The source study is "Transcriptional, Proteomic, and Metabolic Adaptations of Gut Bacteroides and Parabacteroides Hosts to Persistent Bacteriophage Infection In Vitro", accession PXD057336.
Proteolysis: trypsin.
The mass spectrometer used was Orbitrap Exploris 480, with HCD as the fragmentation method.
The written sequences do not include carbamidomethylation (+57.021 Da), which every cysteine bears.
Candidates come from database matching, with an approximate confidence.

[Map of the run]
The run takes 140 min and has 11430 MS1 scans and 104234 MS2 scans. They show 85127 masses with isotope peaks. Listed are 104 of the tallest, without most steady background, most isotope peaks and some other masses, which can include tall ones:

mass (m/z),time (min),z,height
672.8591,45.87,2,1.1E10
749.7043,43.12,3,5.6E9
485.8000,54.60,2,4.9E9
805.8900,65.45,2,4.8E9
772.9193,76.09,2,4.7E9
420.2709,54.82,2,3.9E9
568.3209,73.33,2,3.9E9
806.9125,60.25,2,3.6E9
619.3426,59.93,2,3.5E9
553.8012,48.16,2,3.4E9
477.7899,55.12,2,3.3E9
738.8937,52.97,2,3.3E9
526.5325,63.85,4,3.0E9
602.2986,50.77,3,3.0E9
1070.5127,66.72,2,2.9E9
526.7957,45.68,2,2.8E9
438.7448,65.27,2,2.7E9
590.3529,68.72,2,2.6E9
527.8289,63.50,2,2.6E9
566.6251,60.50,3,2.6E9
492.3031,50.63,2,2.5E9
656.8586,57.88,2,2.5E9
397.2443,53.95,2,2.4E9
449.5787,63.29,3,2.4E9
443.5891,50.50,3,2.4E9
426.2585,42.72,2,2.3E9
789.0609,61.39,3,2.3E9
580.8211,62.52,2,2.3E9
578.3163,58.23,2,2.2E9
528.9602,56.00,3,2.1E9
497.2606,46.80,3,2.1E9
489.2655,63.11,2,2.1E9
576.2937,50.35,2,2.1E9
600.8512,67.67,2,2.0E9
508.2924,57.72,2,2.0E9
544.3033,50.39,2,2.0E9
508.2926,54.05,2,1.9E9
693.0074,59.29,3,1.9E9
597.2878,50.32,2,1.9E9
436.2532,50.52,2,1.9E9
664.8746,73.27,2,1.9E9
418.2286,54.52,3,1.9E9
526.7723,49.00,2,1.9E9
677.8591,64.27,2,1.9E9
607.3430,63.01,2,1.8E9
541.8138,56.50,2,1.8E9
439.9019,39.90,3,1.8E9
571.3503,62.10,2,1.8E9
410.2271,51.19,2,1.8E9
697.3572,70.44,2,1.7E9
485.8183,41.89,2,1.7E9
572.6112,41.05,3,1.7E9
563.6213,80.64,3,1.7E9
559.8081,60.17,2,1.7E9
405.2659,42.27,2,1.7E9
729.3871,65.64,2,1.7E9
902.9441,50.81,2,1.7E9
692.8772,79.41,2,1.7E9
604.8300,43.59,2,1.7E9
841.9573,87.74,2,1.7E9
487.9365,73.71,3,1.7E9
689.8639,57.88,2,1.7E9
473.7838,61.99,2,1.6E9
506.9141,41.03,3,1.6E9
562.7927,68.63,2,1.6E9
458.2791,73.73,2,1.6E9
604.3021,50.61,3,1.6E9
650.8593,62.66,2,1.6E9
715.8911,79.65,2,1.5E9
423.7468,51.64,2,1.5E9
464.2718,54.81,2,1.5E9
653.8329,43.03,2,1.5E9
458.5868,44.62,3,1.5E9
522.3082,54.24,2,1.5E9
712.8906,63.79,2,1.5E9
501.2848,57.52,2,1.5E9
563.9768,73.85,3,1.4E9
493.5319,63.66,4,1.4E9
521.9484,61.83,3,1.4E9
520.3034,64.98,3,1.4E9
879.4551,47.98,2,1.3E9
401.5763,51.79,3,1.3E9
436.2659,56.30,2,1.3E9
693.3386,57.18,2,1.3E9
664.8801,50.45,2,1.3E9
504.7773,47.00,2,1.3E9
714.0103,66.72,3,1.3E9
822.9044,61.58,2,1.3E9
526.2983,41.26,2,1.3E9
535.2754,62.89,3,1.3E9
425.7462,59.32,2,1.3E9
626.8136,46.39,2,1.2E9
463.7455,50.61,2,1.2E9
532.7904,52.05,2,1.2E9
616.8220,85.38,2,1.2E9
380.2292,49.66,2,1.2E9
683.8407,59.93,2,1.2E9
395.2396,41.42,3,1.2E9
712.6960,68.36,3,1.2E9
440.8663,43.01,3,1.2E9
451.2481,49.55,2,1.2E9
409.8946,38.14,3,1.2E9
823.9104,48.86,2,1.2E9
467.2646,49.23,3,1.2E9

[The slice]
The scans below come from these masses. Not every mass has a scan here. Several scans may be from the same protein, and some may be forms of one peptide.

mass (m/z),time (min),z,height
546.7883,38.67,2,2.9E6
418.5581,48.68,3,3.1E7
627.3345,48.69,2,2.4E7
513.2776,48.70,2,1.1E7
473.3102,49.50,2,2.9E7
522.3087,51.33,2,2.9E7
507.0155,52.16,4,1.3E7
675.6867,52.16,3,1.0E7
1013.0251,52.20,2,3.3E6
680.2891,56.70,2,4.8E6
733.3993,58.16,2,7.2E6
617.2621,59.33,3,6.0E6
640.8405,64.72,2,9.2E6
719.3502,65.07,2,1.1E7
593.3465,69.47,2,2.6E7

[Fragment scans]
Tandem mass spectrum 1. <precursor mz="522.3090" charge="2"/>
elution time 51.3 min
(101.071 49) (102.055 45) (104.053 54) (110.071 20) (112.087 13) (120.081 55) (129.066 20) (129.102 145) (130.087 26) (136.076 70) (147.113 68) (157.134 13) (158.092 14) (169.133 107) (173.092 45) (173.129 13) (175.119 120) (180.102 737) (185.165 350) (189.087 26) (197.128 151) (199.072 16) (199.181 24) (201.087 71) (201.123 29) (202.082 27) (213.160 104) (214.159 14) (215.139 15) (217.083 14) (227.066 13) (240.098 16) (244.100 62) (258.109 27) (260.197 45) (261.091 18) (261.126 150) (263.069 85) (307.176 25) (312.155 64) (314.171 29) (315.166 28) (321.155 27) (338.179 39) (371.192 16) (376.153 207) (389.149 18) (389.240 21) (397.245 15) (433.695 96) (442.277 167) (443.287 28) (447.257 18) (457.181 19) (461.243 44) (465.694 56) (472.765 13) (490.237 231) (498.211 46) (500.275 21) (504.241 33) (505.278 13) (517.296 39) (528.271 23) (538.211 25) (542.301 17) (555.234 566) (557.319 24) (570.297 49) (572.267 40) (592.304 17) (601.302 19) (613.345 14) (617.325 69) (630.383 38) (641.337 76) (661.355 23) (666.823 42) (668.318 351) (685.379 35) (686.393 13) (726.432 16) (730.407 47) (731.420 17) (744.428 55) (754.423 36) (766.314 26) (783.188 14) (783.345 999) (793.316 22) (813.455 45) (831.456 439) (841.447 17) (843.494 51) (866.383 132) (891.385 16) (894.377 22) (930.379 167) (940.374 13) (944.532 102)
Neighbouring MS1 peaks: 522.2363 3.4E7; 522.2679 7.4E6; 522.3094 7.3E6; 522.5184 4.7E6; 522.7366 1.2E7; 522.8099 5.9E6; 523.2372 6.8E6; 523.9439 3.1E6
Putative IDs: {"VLSNIQEIK": "high"}
From: Glutamine--fructose-6-phosphate aminotransferase [isomerizing] (glmS, A0A6N2UIN5, Bacteroides intestinalis)
Ions assigned: 831.456 (y7); 185.165 (a2); 129.102 (y1-H2O); 213.160 (b2); 944.532 (y8); 147.113 (y1); 744.428 (y6); 101.071 (imm(Q)); 102.055 (imm(E)); 260.197 (y2); 813.455 (y7-H2O); 517.296 (y4); 630.383 (y5); 130.087 (y1-NH3); 307.176 (y5-NH3++); 500.275 (y4-NH3); 389.240 (y3); 613.345 (y5-NH3)
Apparently also in the isolation window: LM[Oxidation]DIGCYR/2 at m/z 522.24, with 175.119 (y1); 261.126 (b2); 376.153 (b3); 498.211 (y3); 555.234 (y4); 668.318 (y5); 783.345 (y6); 930.379 (y7)

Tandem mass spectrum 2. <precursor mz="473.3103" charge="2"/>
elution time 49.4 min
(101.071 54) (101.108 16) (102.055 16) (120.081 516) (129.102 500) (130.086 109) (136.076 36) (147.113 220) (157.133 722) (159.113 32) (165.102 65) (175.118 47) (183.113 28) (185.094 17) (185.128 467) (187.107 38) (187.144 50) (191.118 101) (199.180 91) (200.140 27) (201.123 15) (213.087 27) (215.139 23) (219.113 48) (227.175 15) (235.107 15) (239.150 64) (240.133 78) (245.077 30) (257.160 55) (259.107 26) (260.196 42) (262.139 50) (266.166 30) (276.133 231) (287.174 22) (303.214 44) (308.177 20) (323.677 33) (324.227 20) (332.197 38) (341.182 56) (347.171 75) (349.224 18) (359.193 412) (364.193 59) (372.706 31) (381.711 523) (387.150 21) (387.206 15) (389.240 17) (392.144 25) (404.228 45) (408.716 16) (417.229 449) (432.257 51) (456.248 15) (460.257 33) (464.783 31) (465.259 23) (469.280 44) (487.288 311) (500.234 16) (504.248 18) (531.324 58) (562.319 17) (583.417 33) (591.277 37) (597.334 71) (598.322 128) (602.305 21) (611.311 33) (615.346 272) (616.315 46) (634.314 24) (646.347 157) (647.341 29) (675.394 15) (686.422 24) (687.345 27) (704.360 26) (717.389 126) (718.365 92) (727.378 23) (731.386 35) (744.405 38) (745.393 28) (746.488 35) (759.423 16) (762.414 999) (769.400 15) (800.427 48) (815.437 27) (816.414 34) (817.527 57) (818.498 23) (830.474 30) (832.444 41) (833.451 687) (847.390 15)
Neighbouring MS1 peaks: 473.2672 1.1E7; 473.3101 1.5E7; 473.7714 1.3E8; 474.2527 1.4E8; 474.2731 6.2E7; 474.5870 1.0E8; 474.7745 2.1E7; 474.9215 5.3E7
Putative IDs: {"KAYPILIK": "fairly high"}
From: Glutamine--fructose-6-phosphate aminotransferase [isomerizing] (glmS, A0A6N2UIN5, Bacteroides intestinalis)
Ions assigned: 129.102 (y1-H2O); 147.113 (y1); 130.086 (y1-NH3); 817.527 (y7); 260.196 (y2); 136.076 (imm(Y)); 746.488 (y6); 460.257 (b4); 583.417 (y5); 183.113 (b2-NH3); 200.140 (b2); 686.422 (b6); 287.174 (b5++); 101.108 (a1)
Apparently also in the isolation window: AKEDFLADVEKR/3 at m/z 474.25, with 175.118 (y1); 303.214 (y2); 432.257 (y3); 531.324 (y4); 591.277 (b5); 704.360 (b6); 717.389 (y6); 830.474 (y7)

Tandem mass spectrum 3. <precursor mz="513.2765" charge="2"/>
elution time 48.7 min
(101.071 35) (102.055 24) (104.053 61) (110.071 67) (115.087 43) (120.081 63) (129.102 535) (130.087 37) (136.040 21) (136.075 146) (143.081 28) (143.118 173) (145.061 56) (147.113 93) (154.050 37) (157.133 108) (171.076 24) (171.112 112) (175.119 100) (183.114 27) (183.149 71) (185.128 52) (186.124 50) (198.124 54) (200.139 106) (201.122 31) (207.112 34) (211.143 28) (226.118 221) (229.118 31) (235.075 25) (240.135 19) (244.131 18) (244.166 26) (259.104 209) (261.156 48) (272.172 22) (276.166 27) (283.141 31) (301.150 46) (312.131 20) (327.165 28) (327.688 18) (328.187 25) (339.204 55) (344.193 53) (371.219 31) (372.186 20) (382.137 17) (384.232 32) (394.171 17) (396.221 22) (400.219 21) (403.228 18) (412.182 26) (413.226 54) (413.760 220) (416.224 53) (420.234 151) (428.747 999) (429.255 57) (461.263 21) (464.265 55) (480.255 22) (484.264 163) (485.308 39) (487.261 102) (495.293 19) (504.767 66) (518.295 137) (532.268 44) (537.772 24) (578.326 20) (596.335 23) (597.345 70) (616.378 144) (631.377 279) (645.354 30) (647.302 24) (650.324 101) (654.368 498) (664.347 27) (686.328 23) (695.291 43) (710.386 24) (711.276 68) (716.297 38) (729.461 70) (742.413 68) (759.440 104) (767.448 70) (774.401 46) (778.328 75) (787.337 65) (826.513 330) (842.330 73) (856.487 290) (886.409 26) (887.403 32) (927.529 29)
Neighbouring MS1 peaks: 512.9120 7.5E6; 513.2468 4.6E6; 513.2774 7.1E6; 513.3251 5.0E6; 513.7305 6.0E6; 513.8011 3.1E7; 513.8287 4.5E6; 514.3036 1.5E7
Putative IDs: {"SGNIGIAHTR": "high"}
From: Glutamine--fructose-6-phosphate aminotransferase [isomerizing] (glmS, A0A6N2UIN5, Bacteroides intestinalis)
Ions assigned: 654.368 (y6); 259.104 (b3); 484.264 (y4); 175.119 (y1); 767.448 (y7); 597.345 (y5); 110.071 (imm(H)); 504.767 (prec-NH3++); 145.061 (b2); 413.226 (y3); 344.193 (a4); 384.232 (y7++); 276.166 (y2); 412.182 (b5-NH3); 372.186 (b4); 327.688 (y6++)

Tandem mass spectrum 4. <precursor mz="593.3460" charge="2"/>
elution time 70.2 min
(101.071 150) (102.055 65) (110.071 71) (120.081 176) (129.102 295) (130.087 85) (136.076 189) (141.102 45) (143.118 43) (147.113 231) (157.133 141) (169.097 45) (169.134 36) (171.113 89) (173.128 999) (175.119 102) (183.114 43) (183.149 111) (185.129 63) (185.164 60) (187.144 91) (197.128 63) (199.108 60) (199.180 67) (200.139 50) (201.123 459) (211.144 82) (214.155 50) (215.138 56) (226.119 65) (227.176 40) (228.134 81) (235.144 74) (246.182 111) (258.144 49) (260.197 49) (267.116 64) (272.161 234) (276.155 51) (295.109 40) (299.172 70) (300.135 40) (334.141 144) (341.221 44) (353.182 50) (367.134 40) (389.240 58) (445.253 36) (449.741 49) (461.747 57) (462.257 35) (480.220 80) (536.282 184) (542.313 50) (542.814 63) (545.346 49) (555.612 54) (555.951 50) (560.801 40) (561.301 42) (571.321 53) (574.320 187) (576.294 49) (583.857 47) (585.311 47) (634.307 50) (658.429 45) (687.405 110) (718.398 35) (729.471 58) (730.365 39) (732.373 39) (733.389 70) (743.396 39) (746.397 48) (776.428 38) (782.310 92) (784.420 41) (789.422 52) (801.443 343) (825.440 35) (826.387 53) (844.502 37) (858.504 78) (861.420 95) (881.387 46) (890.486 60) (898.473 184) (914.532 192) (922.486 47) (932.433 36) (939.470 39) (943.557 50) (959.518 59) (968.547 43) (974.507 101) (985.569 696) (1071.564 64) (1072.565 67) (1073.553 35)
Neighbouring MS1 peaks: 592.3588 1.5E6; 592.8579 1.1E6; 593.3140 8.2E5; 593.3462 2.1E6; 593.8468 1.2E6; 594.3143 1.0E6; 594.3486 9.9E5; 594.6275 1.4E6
Putative IDs: {"TVALNLGQLEK": "high"}
From: Glutamine--fructose-6-phosphate aminotransferase [isomerizing] (glmS, A0A6N2UIN5, Bacteroides intestinalis)
Ions assigned: 173.128 (a2); 985.569 (y9); 201.123 (b2); 801.443 (y7); 129.102 (y1-H2O); 272.161 (b3); 147.113 (y1); 914.532 (y8); 574.320 (y5); 101.071 (imm(Q)); 157.133 (int. AL-CO); 687.405 (y6); 171.113 (int. VA); 130.087 (y1-NH3); 228.134 (int. LN); 299.172 (int. ALN); 102.055 (imm(E)); 185.129 (int. AL); 389.240 (y3); 276.155 (y2); 200.139 (int. LN-CO); 258.144 (y2-H2O); 341.221 (int. LNL); 143.118 (int. VA-CO); 183.114 (b2-H2O); 968.547 (y9-NH3); 784.420 (y7-NH3)

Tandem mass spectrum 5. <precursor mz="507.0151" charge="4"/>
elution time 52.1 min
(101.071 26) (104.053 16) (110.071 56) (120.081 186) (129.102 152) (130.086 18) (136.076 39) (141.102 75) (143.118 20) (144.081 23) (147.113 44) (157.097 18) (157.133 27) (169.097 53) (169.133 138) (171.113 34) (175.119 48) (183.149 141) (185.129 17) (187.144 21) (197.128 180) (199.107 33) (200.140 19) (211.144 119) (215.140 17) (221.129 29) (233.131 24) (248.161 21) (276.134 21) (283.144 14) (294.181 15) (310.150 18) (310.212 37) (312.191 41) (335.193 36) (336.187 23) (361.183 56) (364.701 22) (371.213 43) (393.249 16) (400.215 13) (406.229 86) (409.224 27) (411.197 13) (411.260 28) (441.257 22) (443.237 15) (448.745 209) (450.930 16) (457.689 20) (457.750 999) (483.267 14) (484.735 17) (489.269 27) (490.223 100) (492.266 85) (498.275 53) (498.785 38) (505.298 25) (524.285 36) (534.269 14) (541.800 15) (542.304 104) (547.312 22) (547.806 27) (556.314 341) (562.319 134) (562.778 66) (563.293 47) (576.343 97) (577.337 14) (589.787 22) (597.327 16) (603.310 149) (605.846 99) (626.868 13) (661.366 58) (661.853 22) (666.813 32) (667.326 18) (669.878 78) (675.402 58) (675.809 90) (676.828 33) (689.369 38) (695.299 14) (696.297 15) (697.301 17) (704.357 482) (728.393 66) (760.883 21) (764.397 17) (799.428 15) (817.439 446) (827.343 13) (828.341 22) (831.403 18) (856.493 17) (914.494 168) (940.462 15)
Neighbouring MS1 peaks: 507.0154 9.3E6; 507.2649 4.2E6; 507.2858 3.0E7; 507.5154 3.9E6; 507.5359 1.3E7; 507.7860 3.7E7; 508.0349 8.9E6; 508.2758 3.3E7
Putative IDs: {"ATHTGSYIHVGPEIGVASTK": "fairly high"}
From: Glutamine--fructose-6-phosphate aminotransferase [isomerizing] (glmS, A0A6N2UIN5, Bacteroides intestinalis)
Ions assigned: 129.102 (y1-H2O); 562.319 (y6); 406.229 (y4); 562.778 (b11++); 675.402 (y7); 110.071 (imm(H)); 147.113 (y1); 136.076 (imm(Y)); 335.193 (y3); 666.813 (b13-H2O++); 505.298 (y5); 760.883 (b15++); 248.161 (y2); 831.403 (b8); 130.086 (y1-NH3); 310.150 (b3); 484.735 (b9++); 534.269 (b10++); 411.197 (b4)
Apparently also in the isolation window: VPLTIEGER/2 at m/z 507.29, with 175.119 (y1); 197.128 (b2); 310.212 (b3); 361.183 (y3); 411.260 (b4); 490.223 (y4); 603.310 (y5); 704.357 (y6); 817.439 (y7); 914.494 (y8)

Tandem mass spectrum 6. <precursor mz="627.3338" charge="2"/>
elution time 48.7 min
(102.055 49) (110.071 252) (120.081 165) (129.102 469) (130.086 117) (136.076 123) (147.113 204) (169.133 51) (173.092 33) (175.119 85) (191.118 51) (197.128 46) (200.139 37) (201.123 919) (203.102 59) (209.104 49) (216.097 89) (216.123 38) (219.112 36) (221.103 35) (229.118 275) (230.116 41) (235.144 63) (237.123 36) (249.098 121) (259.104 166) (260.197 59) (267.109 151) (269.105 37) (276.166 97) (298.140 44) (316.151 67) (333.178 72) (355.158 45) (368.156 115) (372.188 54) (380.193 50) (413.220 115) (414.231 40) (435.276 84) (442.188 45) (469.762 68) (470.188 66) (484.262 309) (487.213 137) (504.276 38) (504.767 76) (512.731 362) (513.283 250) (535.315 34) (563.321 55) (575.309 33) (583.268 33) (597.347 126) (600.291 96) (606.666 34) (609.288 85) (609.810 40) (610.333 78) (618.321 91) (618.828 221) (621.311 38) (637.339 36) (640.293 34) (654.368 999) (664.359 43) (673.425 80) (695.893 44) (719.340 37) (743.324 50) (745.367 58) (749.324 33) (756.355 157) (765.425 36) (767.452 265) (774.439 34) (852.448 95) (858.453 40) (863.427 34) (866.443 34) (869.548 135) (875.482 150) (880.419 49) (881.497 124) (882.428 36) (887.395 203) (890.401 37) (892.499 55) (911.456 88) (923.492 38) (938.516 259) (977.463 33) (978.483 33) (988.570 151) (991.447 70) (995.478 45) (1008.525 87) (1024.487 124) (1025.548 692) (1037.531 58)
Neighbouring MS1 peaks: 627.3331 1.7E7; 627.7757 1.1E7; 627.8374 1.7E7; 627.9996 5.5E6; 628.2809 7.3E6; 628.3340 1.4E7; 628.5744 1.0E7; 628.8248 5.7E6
Relative to scan 3, this peptide measures about 228.11 Da heavier. The two peak together, so the shorter may have broken off the longer in the ion source. The peaks in common include scan 3's y1, y2, y4, y5, y6 and y7. Moved by the same mass: that scan's b3 to 487.213 (b5 here).
Putative IDs: {"DISGNIGIAHTR": "high"}
From: Glutamine--fructose-6-phosphate aminotransferase [isomerizing] (glmS, A0A6N2UIN5, Bacteroides intestinalis)
Ions assigned: 654.368 (y6); 201.123 (a2); 1025.548 (y10); 484.262 (y4); 229.118 (b2); 767.452 (y7); 938.516 (y9); 110.071 (imm(H)); 513.283 (y10++); 259.104 (int. SGN); 487.213 (b5); 597.347 (y5); 881.497 (y8); 276.166 (y2); 1008.525 (y10-NH3); 175.119 (y1); 504.767 (y10-NH3++); 469.762 (y9++); 316.151 (b3); 470.188 (b5-NH3); 372.188 (int. ISGN); 209.104 (int. AH); 355.158 (b4-H2O); 298.140 (b3-H2O); 504.276 (y10-H2O++); 637.339 (y6-NH3); 640.293 (b7-NH3); 583.268 (b6-NH3)
Apparently also in the isolation window: EHLSNTLAEIK/2 at m/z 627.84, with 147.113 (y1); 260.197 (y2); 267.109 (b2); 380.193 (b3); 875.482 (y8); 988.570 (y9); 995.478 (b9)

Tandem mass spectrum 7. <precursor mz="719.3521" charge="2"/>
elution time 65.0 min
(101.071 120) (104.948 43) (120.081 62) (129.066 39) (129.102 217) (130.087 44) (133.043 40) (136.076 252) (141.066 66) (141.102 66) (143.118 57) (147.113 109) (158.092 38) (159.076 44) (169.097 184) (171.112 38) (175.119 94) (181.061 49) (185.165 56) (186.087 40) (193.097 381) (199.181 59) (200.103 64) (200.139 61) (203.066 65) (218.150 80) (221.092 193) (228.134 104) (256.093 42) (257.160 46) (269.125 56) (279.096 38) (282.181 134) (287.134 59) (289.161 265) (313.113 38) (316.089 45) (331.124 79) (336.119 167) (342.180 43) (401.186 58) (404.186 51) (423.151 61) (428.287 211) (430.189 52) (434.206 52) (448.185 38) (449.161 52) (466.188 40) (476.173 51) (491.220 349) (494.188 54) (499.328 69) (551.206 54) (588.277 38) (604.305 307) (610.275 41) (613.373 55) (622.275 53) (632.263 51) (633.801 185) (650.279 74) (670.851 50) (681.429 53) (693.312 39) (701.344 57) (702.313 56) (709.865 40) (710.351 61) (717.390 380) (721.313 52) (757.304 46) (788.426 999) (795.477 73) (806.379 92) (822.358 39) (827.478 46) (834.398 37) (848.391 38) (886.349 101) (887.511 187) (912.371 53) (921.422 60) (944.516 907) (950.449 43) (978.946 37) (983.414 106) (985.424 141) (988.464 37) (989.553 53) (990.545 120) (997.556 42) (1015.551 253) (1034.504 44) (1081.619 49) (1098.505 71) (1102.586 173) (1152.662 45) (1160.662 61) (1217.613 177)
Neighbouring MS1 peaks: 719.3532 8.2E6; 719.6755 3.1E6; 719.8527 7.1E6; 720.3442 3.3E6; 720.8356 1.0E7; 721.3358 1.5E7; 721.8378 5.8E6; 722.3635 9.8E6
Putative IDs: {"GYDSAGVALISDNR": "high"}
From: Glutamine--fructose-6-phosphate aminotransferase [isomerizing] (glmS, A0A6N2UIN5, Bacteroides intestinalis)
Ions assigned: 788.426 (y7); 944.516 (y9); 193.097 (a2); 717.390 (y6); 491.220 (y4); 604.305 (y5); 289.161 (y2); 1015.551 (y10); 136.076 (imm(Y)); 221.092 (b2); 1217.613 (y12); 1102.586 (y11); 336.119 (b3); 101.071 (int. AG-CO); 228.134 (int. AGV); 175.119 (y1); 331.124 (int. DSAG); 650.279 (b7); 141.066 (int. SA-H2O); 203.066 (int. DS); 710.351 (prec-H2O++); 423.151 (b4); 143.118 (int. VA-CO); 494.188 (b5); 551.206 (b6); 721.313 (b8); 476.173 (b5-H2O); 632.263 (b7-H2O); 404.186 (y3); 159.076 (int. SA); 129.066 (int. AG); 171.112 (int. VA); 158.092 (y1-NH3); 279.096 (int. YD); 834.398 (b9)

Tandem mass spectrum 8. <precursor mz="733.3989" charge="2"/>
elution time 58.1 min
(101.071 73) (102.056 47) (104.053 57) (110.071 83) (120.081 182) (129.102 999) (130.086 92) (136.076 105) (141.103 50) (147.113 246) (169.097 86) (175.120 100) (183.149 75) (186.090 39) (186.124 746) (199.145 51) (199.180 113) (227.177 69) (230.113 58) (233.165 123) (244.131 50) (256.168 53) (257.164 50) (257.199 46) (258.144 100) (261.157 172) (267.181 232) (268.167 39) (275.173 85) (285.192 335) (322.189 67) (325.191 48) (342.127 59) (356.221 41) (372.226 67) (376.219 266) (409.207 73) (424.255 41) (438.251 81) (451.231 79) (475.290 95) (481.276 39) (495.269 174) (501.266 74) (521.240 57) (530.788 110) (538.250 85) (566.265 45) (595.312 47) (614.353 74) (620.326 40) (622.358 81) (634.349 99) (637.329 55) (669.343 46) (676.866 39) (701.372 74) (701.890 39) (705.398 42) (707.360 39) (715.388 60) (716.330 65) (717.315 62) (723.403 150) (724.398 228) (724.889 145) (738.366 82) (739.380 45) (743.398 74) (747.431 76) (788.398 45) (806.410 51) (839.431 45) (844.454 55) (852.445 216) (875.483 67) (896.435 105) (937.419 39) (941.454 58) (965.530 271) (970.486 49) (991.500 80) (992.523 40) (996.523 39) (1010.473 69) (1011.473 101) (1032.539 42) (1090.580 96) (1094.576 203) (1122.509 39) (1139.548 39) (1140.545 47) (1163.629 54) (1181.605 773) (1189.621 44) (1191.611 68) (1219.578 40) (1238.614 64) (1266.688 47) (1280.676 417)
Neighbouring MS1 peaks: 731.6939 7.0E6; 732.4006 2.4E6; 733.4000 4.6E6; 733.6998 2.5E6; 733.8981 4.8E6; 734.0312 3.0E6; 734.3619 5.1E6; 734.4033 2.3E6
Putative IDs: {"GKVSELETFVTQK": "high"}
From: Glutamine--fructose-6-phosphate aminotransferase [isomerizing] (glmS, A0A6N2UIN5, Bacteroides intestinalis)
Ions assigned: 129.102 (y1-H2O); 1181.605 (y10); 186.124 (b2); 1280.676 (y11); 285.192 (b3); 965.530 (y8); 376.219 (y3); 147.113 (y1); 267.181 (b3-H2O); 724.398 (prec-H2O++); 852.445 (y7); 1094.576 (y9); 120.081 (imm(F)); 723.403 (y6); 724.889 (prec-NH3++); 258.144 (y2-NH3); 1090.580 (b10); 475.290 (y4); 130.086 (y1-NH3); 169.097 (b2-NH3); 275.173 (y2); 622.358 (y5); 991.500 (b9); 501.266 (b5); 614.353 (b6); 743.398 (b7); 101.071 (imm(Q)); 372.226 (b4); 230.113 (int. TQ); 102.056 (imm(E)); 257.199 (a3); 705.398 (y6-H2O); 268.167 (b3-NH3)

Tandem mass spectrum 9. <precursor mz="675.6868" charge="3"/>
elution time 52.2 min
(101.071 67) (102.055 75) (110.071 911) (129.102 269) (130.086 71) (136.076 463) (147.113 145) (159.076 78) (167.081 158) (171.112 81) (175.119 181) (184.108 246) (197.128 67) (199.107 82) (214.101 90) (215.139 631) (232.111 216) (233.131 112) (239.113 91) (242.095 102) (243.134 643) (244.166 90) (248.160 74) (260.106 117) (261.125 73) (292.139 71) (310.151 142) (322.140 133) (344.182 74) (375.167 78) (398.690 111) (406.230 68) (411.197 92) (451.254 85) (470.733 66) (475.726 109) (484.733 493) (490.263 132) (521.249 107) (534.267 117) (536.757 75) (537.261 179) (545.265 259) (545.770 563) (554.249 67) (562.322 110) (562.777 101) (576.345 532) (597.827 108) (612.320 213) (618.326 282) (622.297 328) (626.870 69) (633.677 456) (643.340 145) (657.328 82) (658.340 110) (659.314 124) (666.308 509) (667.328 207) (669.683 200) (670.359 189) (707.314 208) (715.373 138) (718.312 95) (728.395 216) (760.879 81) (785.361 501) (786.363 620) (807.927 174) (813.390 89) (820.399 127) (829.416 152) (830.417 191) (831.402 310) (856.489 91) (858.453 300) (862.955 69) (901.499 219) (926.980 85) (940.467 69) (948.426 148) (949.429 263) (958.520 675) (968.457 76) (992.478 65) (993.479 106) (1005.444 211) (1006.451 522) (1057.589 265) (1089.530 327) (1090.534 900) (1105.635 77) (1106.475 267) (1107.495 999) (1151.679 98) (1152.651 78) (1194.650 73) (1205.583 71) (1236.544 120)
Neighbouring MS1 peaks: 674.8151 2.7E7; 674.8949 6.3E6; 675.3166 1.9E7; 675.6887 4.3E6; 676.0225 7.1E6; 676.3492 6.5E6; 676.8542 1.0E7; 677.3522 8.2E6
Same neutral mass as scan 5, at another charge and at about the same time. Shared peaks include scan 5's b9++, b10++, b11++, b15++, y1, y2, y4 and y6.
Putative IDs: {"ATHTGSYIHVGPEIGVASTK": "high"}
From: Glutamine--fructose-6-phosphate aminotransferase [isomerizing] (glmS, A0A6N2UIN5, Bacteroides intestinalis)
Ions assigned: 110.071 (imm(H)); 958.520 (y10); 484.733 (b9++); 136.076 (imm(Y)); 831.402 (b8); 858.453 (y17++); 618.326 (y18+++); 129.102 (y1-H2O); 1057.589 (y11); 901.499 (y9); 669.683 (prec-H2O+++); 807.927 (y16++); 147.113 (y1); 310.151 (b3); 534.267 (b10++); 562.322 (y6); 475.726 (b9-H2O++); 597.827 (y12++); 562.777 (b11++); 718.312 (b7); 411.197 (b4); 813.390 (b8-H2O); 451.254 (y9++); 926.980 (y18++); 760.879 (b15++); 968.457 (b9); 102.055 (imm(E)); 248.160 (y2); 1194.650 (y12); 130.086 (y1-NH3); 292.139 (b3-H2O); 940.467 (a9); 406.230 (y4)
Apparently also in the isolation window: LETGYYTTNMR/2 at m/z 674.81, with 175.119 (y1); 243.134 (b2); 344.182 (b3); 521.249 (y4); 622.297 (y5); 785.361 (y6); 948.426 (y7); 1005.444 (y8)

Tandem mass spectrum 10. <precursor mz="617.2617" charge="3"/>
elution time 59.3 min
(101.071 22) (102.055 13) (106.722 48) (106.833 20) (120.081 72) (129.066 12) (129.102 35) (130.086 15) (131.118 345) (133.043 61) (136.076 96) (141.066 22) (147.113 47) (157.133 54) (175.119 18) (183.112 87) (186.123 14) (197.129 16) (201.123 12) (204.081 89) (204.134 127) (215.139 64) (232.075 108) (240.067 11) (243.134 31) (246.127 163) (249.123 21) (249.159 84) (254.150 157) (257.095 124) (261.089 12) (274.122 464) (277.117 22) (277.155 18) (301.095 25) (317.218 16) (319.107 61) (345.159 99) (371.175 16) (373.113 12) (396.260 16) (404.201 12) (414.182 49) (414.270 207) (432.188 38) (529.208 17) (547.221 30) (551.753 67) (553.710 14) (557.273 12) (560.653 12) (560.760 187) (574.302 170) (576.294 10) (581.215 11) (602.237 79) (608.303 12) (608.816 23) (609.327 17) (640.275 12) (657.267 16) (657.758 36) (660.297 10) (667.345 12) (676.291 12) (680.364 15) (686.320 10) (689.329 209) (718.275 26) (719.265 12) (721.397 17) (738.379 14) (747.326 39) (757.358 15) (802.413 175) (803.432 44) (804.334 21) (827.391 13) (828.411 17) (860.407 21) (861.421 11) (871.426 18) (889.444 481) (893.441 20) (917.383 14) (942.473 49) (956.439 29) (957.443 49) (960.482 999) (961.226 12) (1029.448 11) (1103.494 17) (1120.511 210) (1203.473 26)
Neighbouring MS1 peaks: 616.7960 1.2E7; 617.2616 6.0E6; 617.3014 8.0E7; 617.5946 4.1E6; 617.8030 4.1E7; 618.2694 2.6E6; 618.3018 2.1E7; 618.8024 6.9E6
Putative IDs: {"EIFEQPDCIHDCMR": "fairly high"}
From: Glutamine--fructose-6-phosphate aminotransferase [isomerizing] (glmS, A0A6N2UIN5, Bacteroides intestinalis)
Ions assigned: 602.237 (y9++); 120.081 (imm(F)); 215.139 (a2); 133.043 (imm(C(cam))); 657.758 (y10-NH3++); 243.134 (b2); 1203.473 (y9); 718.275 (y5); 101.071 (imm(Q)); 804.334 (y12++); 175.119 (y1); 657.267 (y10-H2O++); 553.710 (y8++); 102.055 (a1); 581.215 (y4)
Apparently also in the isolation window: ICASLDCPLGK/2 at m/z 617.30, with 147.113 (y1); 204.134 (y2); 274.122 (b2); 317.218 (y3); 345.159 (b3); 414.270 (y4); 432.188 (b4); 574.302 (y5); 660.297 (b6); 689.329 (y6); 802.413 (y7); 889.444 (y8); 917.383 (b8); 960.482 (y9); 1120.511 (y10)

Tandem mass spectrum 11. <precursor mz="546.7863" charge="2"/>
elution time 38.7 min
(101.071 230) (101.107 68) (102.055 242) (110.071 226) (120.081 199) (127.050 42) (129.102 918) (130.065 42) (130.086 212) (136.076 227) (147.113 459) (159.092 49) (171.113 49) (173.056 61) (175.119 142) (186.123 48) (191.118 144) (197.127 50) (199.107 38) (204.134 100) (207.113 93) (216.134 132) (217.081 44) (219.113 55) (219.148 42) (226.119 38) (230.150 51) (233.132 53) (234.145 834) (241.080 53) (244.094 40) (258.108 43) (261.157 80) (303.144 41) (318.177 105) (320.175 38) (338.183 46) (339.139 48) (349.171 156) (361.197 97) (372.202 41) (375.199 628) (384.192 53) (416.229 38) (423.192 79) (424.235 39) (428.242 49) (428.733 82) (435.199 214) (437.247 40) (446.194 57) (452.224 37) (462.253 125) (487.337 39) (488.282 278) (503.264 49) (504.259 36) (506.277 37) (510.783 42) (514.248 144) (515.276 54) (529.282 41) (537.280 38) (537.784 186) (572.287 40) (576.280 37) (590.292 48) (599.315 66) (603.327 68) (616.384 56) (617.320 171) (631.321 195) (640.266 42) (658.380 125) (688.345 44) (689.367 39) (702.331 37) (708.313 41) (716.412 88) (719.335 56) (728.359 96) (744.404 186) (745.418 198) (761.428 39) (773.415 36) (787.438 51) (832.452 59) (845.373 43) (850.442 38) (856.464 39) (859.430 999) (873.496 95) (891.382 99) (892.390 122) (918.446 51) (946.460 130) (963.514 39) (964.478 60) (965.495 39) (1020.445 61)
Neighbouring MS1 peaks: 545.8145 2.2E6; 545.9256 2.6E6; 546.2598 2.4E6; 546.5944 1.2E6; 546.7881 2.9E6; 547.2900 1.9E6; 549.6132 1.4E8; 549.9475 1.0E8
Putative IDs: {"YRDPVIDSK": "high"}
From: Glutamine--fructose-6-phosphate aminotransferase [isomerizing] (glmS, A0A6N2UIN5, Bacteroides intestinalis)
Ions assigned: 859.430 (b7); 129.102 (y1-H2O); 234.145 (y2); 147.113 (y1); 136.076 (imm(Y)); 435.199 (b3); 130.086 (y1-NH3); 631.321 (b5); 744.404 (b6); 537.784 (prec-H2O++); 349.171 (y3); 216.134 (y2-H2O); 946.460 (b8); 658.380 (y6); 462.253 (y4); 716.412 (a6); 603.327 (a5); 101.107 (imm(K)); 303.144 (b2-NH3); 320.175 (b2)
Apparently also in the isolation window: KTWSSEGDQEIGGGGK/3 at m/z 545.93, with 204.134 (y2); 230.150 (b2); 261.157 (y3); 318.177 (y4); 375.199 (y5); 416.229 (b3); 488.282 (y6); 503.264 (b4); 590.292 (b5); 719.335 (b6); 891.382 (b8)

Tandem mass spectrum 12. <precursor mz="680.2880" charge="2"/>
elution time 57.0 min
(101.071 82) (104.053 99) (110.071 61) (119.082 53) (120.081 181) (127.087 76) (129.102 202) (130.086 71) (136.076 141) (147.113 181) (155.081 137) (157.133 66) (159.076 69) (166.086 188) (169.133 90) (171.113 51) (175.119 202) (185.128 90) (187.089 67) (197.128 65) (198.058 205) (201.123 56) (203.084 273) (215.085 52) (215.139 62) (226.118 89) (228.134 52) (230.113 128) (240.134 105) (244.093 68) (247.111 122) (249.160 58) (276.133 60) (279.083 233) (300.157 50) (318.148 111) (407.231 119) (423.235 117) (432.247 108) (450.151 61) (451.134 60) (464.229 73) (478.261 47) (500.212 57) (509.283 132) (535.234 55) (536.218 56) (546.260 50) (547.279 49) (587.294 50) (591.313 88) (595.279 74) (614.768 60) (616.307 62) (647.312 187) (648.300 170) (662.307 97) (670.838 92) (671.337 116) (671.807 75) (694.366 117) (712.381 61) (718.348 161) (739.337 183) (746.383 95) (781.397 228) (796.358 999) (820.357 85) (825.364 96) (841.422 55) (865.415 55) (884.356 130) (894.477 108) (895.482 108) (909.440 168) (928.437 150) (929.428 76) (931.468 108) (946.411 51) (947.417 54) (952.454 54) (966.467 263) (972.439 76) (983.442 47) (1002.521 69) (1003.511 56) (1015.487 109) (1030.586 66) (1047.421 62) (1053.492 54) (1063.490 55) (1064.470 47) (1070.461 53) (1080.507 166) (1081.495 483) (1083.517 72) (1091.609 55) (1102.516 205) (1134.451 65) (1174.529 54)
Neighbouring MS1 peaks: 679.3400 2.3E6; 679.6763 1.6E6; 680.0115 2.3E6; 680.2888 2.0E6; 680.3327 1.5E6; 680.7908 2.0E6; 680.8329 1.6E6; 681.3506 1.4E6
Putative IDs: unidentified
Part of the spectrum fits: VM[Oxidation]AVEPTDSPVLSGGAPGAHK/3 at m/z 679.34, with 147.113 (y1); 247.111 (b2); 318.148 (b3); 509.283 (y5); 546.260 (b5); 694.366 (y8); 781.397 (y9); 894.477 (y10)

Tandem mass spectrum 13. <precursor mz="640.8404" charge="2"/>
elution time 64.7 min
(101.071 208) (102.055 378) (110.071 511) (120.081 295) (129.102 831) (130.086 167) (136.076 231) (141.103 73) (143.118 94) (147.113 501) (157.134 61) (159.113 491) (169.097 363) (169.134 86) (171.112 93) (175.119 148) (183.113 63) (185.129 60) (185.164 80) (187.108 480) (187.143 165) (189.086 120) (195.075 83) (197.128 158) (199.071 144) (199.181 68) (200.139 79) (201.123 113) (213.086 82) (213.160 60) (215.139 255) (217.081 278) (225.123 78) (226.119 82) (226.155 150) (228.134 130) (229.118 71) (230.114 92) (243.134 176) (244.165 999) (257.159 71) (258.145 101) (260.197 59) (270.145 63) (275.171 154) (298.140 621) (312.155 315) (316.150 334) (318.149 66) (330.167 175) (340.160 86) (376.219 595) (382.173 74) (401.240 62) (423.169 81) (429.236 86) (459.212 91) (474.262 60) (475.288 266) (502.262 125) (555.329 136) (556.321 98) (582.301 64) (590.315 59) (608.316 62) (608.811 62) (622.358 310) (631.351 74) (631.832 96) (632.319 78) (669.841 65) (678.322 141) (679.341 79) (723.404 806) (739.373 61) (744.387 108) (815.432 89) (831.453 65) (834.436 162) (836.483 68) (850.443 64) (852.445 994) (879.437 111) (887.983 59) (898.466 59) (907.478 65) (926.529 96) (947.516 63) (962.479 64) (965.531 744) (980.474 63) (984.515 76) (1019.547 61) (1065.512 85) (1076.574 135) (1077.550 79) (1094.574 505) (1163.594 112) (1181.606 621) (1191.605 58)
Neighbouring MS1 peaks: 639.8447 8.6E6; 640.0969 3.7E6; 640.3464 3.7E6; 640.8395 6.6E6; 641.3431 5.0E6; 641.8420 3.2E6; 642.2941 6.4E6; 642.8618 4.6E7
Compared with scan 8, the neutral mass is about 185.12 Da lighter. Recurring here: scan 8's y3, y4, y5, y6, y7, y8, y9 and y10. Moved by the same mass: scan 8's b4 to 187.108 (b2 here), b5 to 316.150 (b3 here), b6 to 429.236 (b4 here).
Putative IDs: {"VSELETFVTQK": "high"}
From: Glutamine--fructose-6-phosphate aminotransferase [isomerizing] (glmS, A0A6N2UIN5, Bacteroides intestinalis)
Ions assigned: 852.445 (y7); 129.102 (y1-H2O); 723.404 (y6); 965.531 (y8); 298.140 (b3-H2O); 1181.606 (y10); 376.219 (y3); 1094.574 (y9); 147.113 (y1); 159.113 (a2); 187.108 (b2); 102.055 (imm(E)); 169.097 (b2-H2O); 316.150 (b3); 312.155 (int. SEL-H2O); 622.358 (y5); 120.081 (imm(F)); 217.081 (int. SE); 475.288 (y4); 215.139 (int. EL-CO); 101.071 (imm(Q)); 243.134 (int. EL); 330.167 (int. SEL); 130.086 (y1-NH3); 834.436 (y7-H2O); 275.171 (y2); 199.071 (int. SE-H2O); 189.086 (int. SE-CO); 201.123 (int. VT); 1163.594 (y10-H2O); 258.145 (y2-NH3); 631.832 (prec-H2O++); 230.114 (int. TQ); 459.212 (int. SELE); 429.236 (b4); 1077.550 (y9-NH3); 225.123 (int. EL-H2O); 257.159 (y2-H2O); 582.301 (y10-H2O++); 183.113 (int. VT-H2O); 947.516 (y8-H2O); 401.240 (a4); 474.262 (y8-H2O++)

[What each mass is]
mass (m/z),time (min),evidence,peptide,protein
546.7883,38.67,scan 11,YRDPVIDSK,glmS
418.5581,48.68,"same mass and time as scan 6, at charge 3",DISGNIGIAHTR,glmS
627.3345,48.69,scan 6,DISGNIGIAHTR,glmS
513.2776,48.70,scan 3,SGNIGIAHTR,glmS
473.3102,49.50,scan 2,KAYPILIK,glmS
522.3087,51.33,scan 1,VLSNIQEIK,glmS
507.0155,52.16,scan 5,ATHTGSYIHVGPEIGVASTK,glmS
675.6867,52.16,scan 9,ATHTGSYIHVGPEIGVASTK,glmS
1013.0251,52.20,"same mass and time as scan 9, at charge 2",ATHTGSYIHVGPEIGVASTK,glmS
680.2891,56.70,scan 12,no label,-
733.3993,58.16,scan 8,GKVSELETFVTQK,glmS
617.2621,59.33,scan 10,EIFEQPDCIHDCMR,glmS
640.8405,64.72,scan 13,VSELETFVTQK,glmS
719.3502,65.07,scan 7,GYDSAGVALISDNR,glmS
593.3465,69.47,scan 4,TVALNLGQLEK,glmS

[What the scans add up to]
- Scans 1, 2, 3, 4, 5, 6, 7, 8, 9, 10, 11 and 13: 11 peptides of Glutamine--fructose-6-phosphate aminotransferase [isomerizing] (glmS, A0A6N2UIN5, Bacteroides intestinalis). These scans cover residues 29-36, 45-58, 67-91, 257-267, 277-290, 355-363, 406-425 and 552-560 of its 631 residues.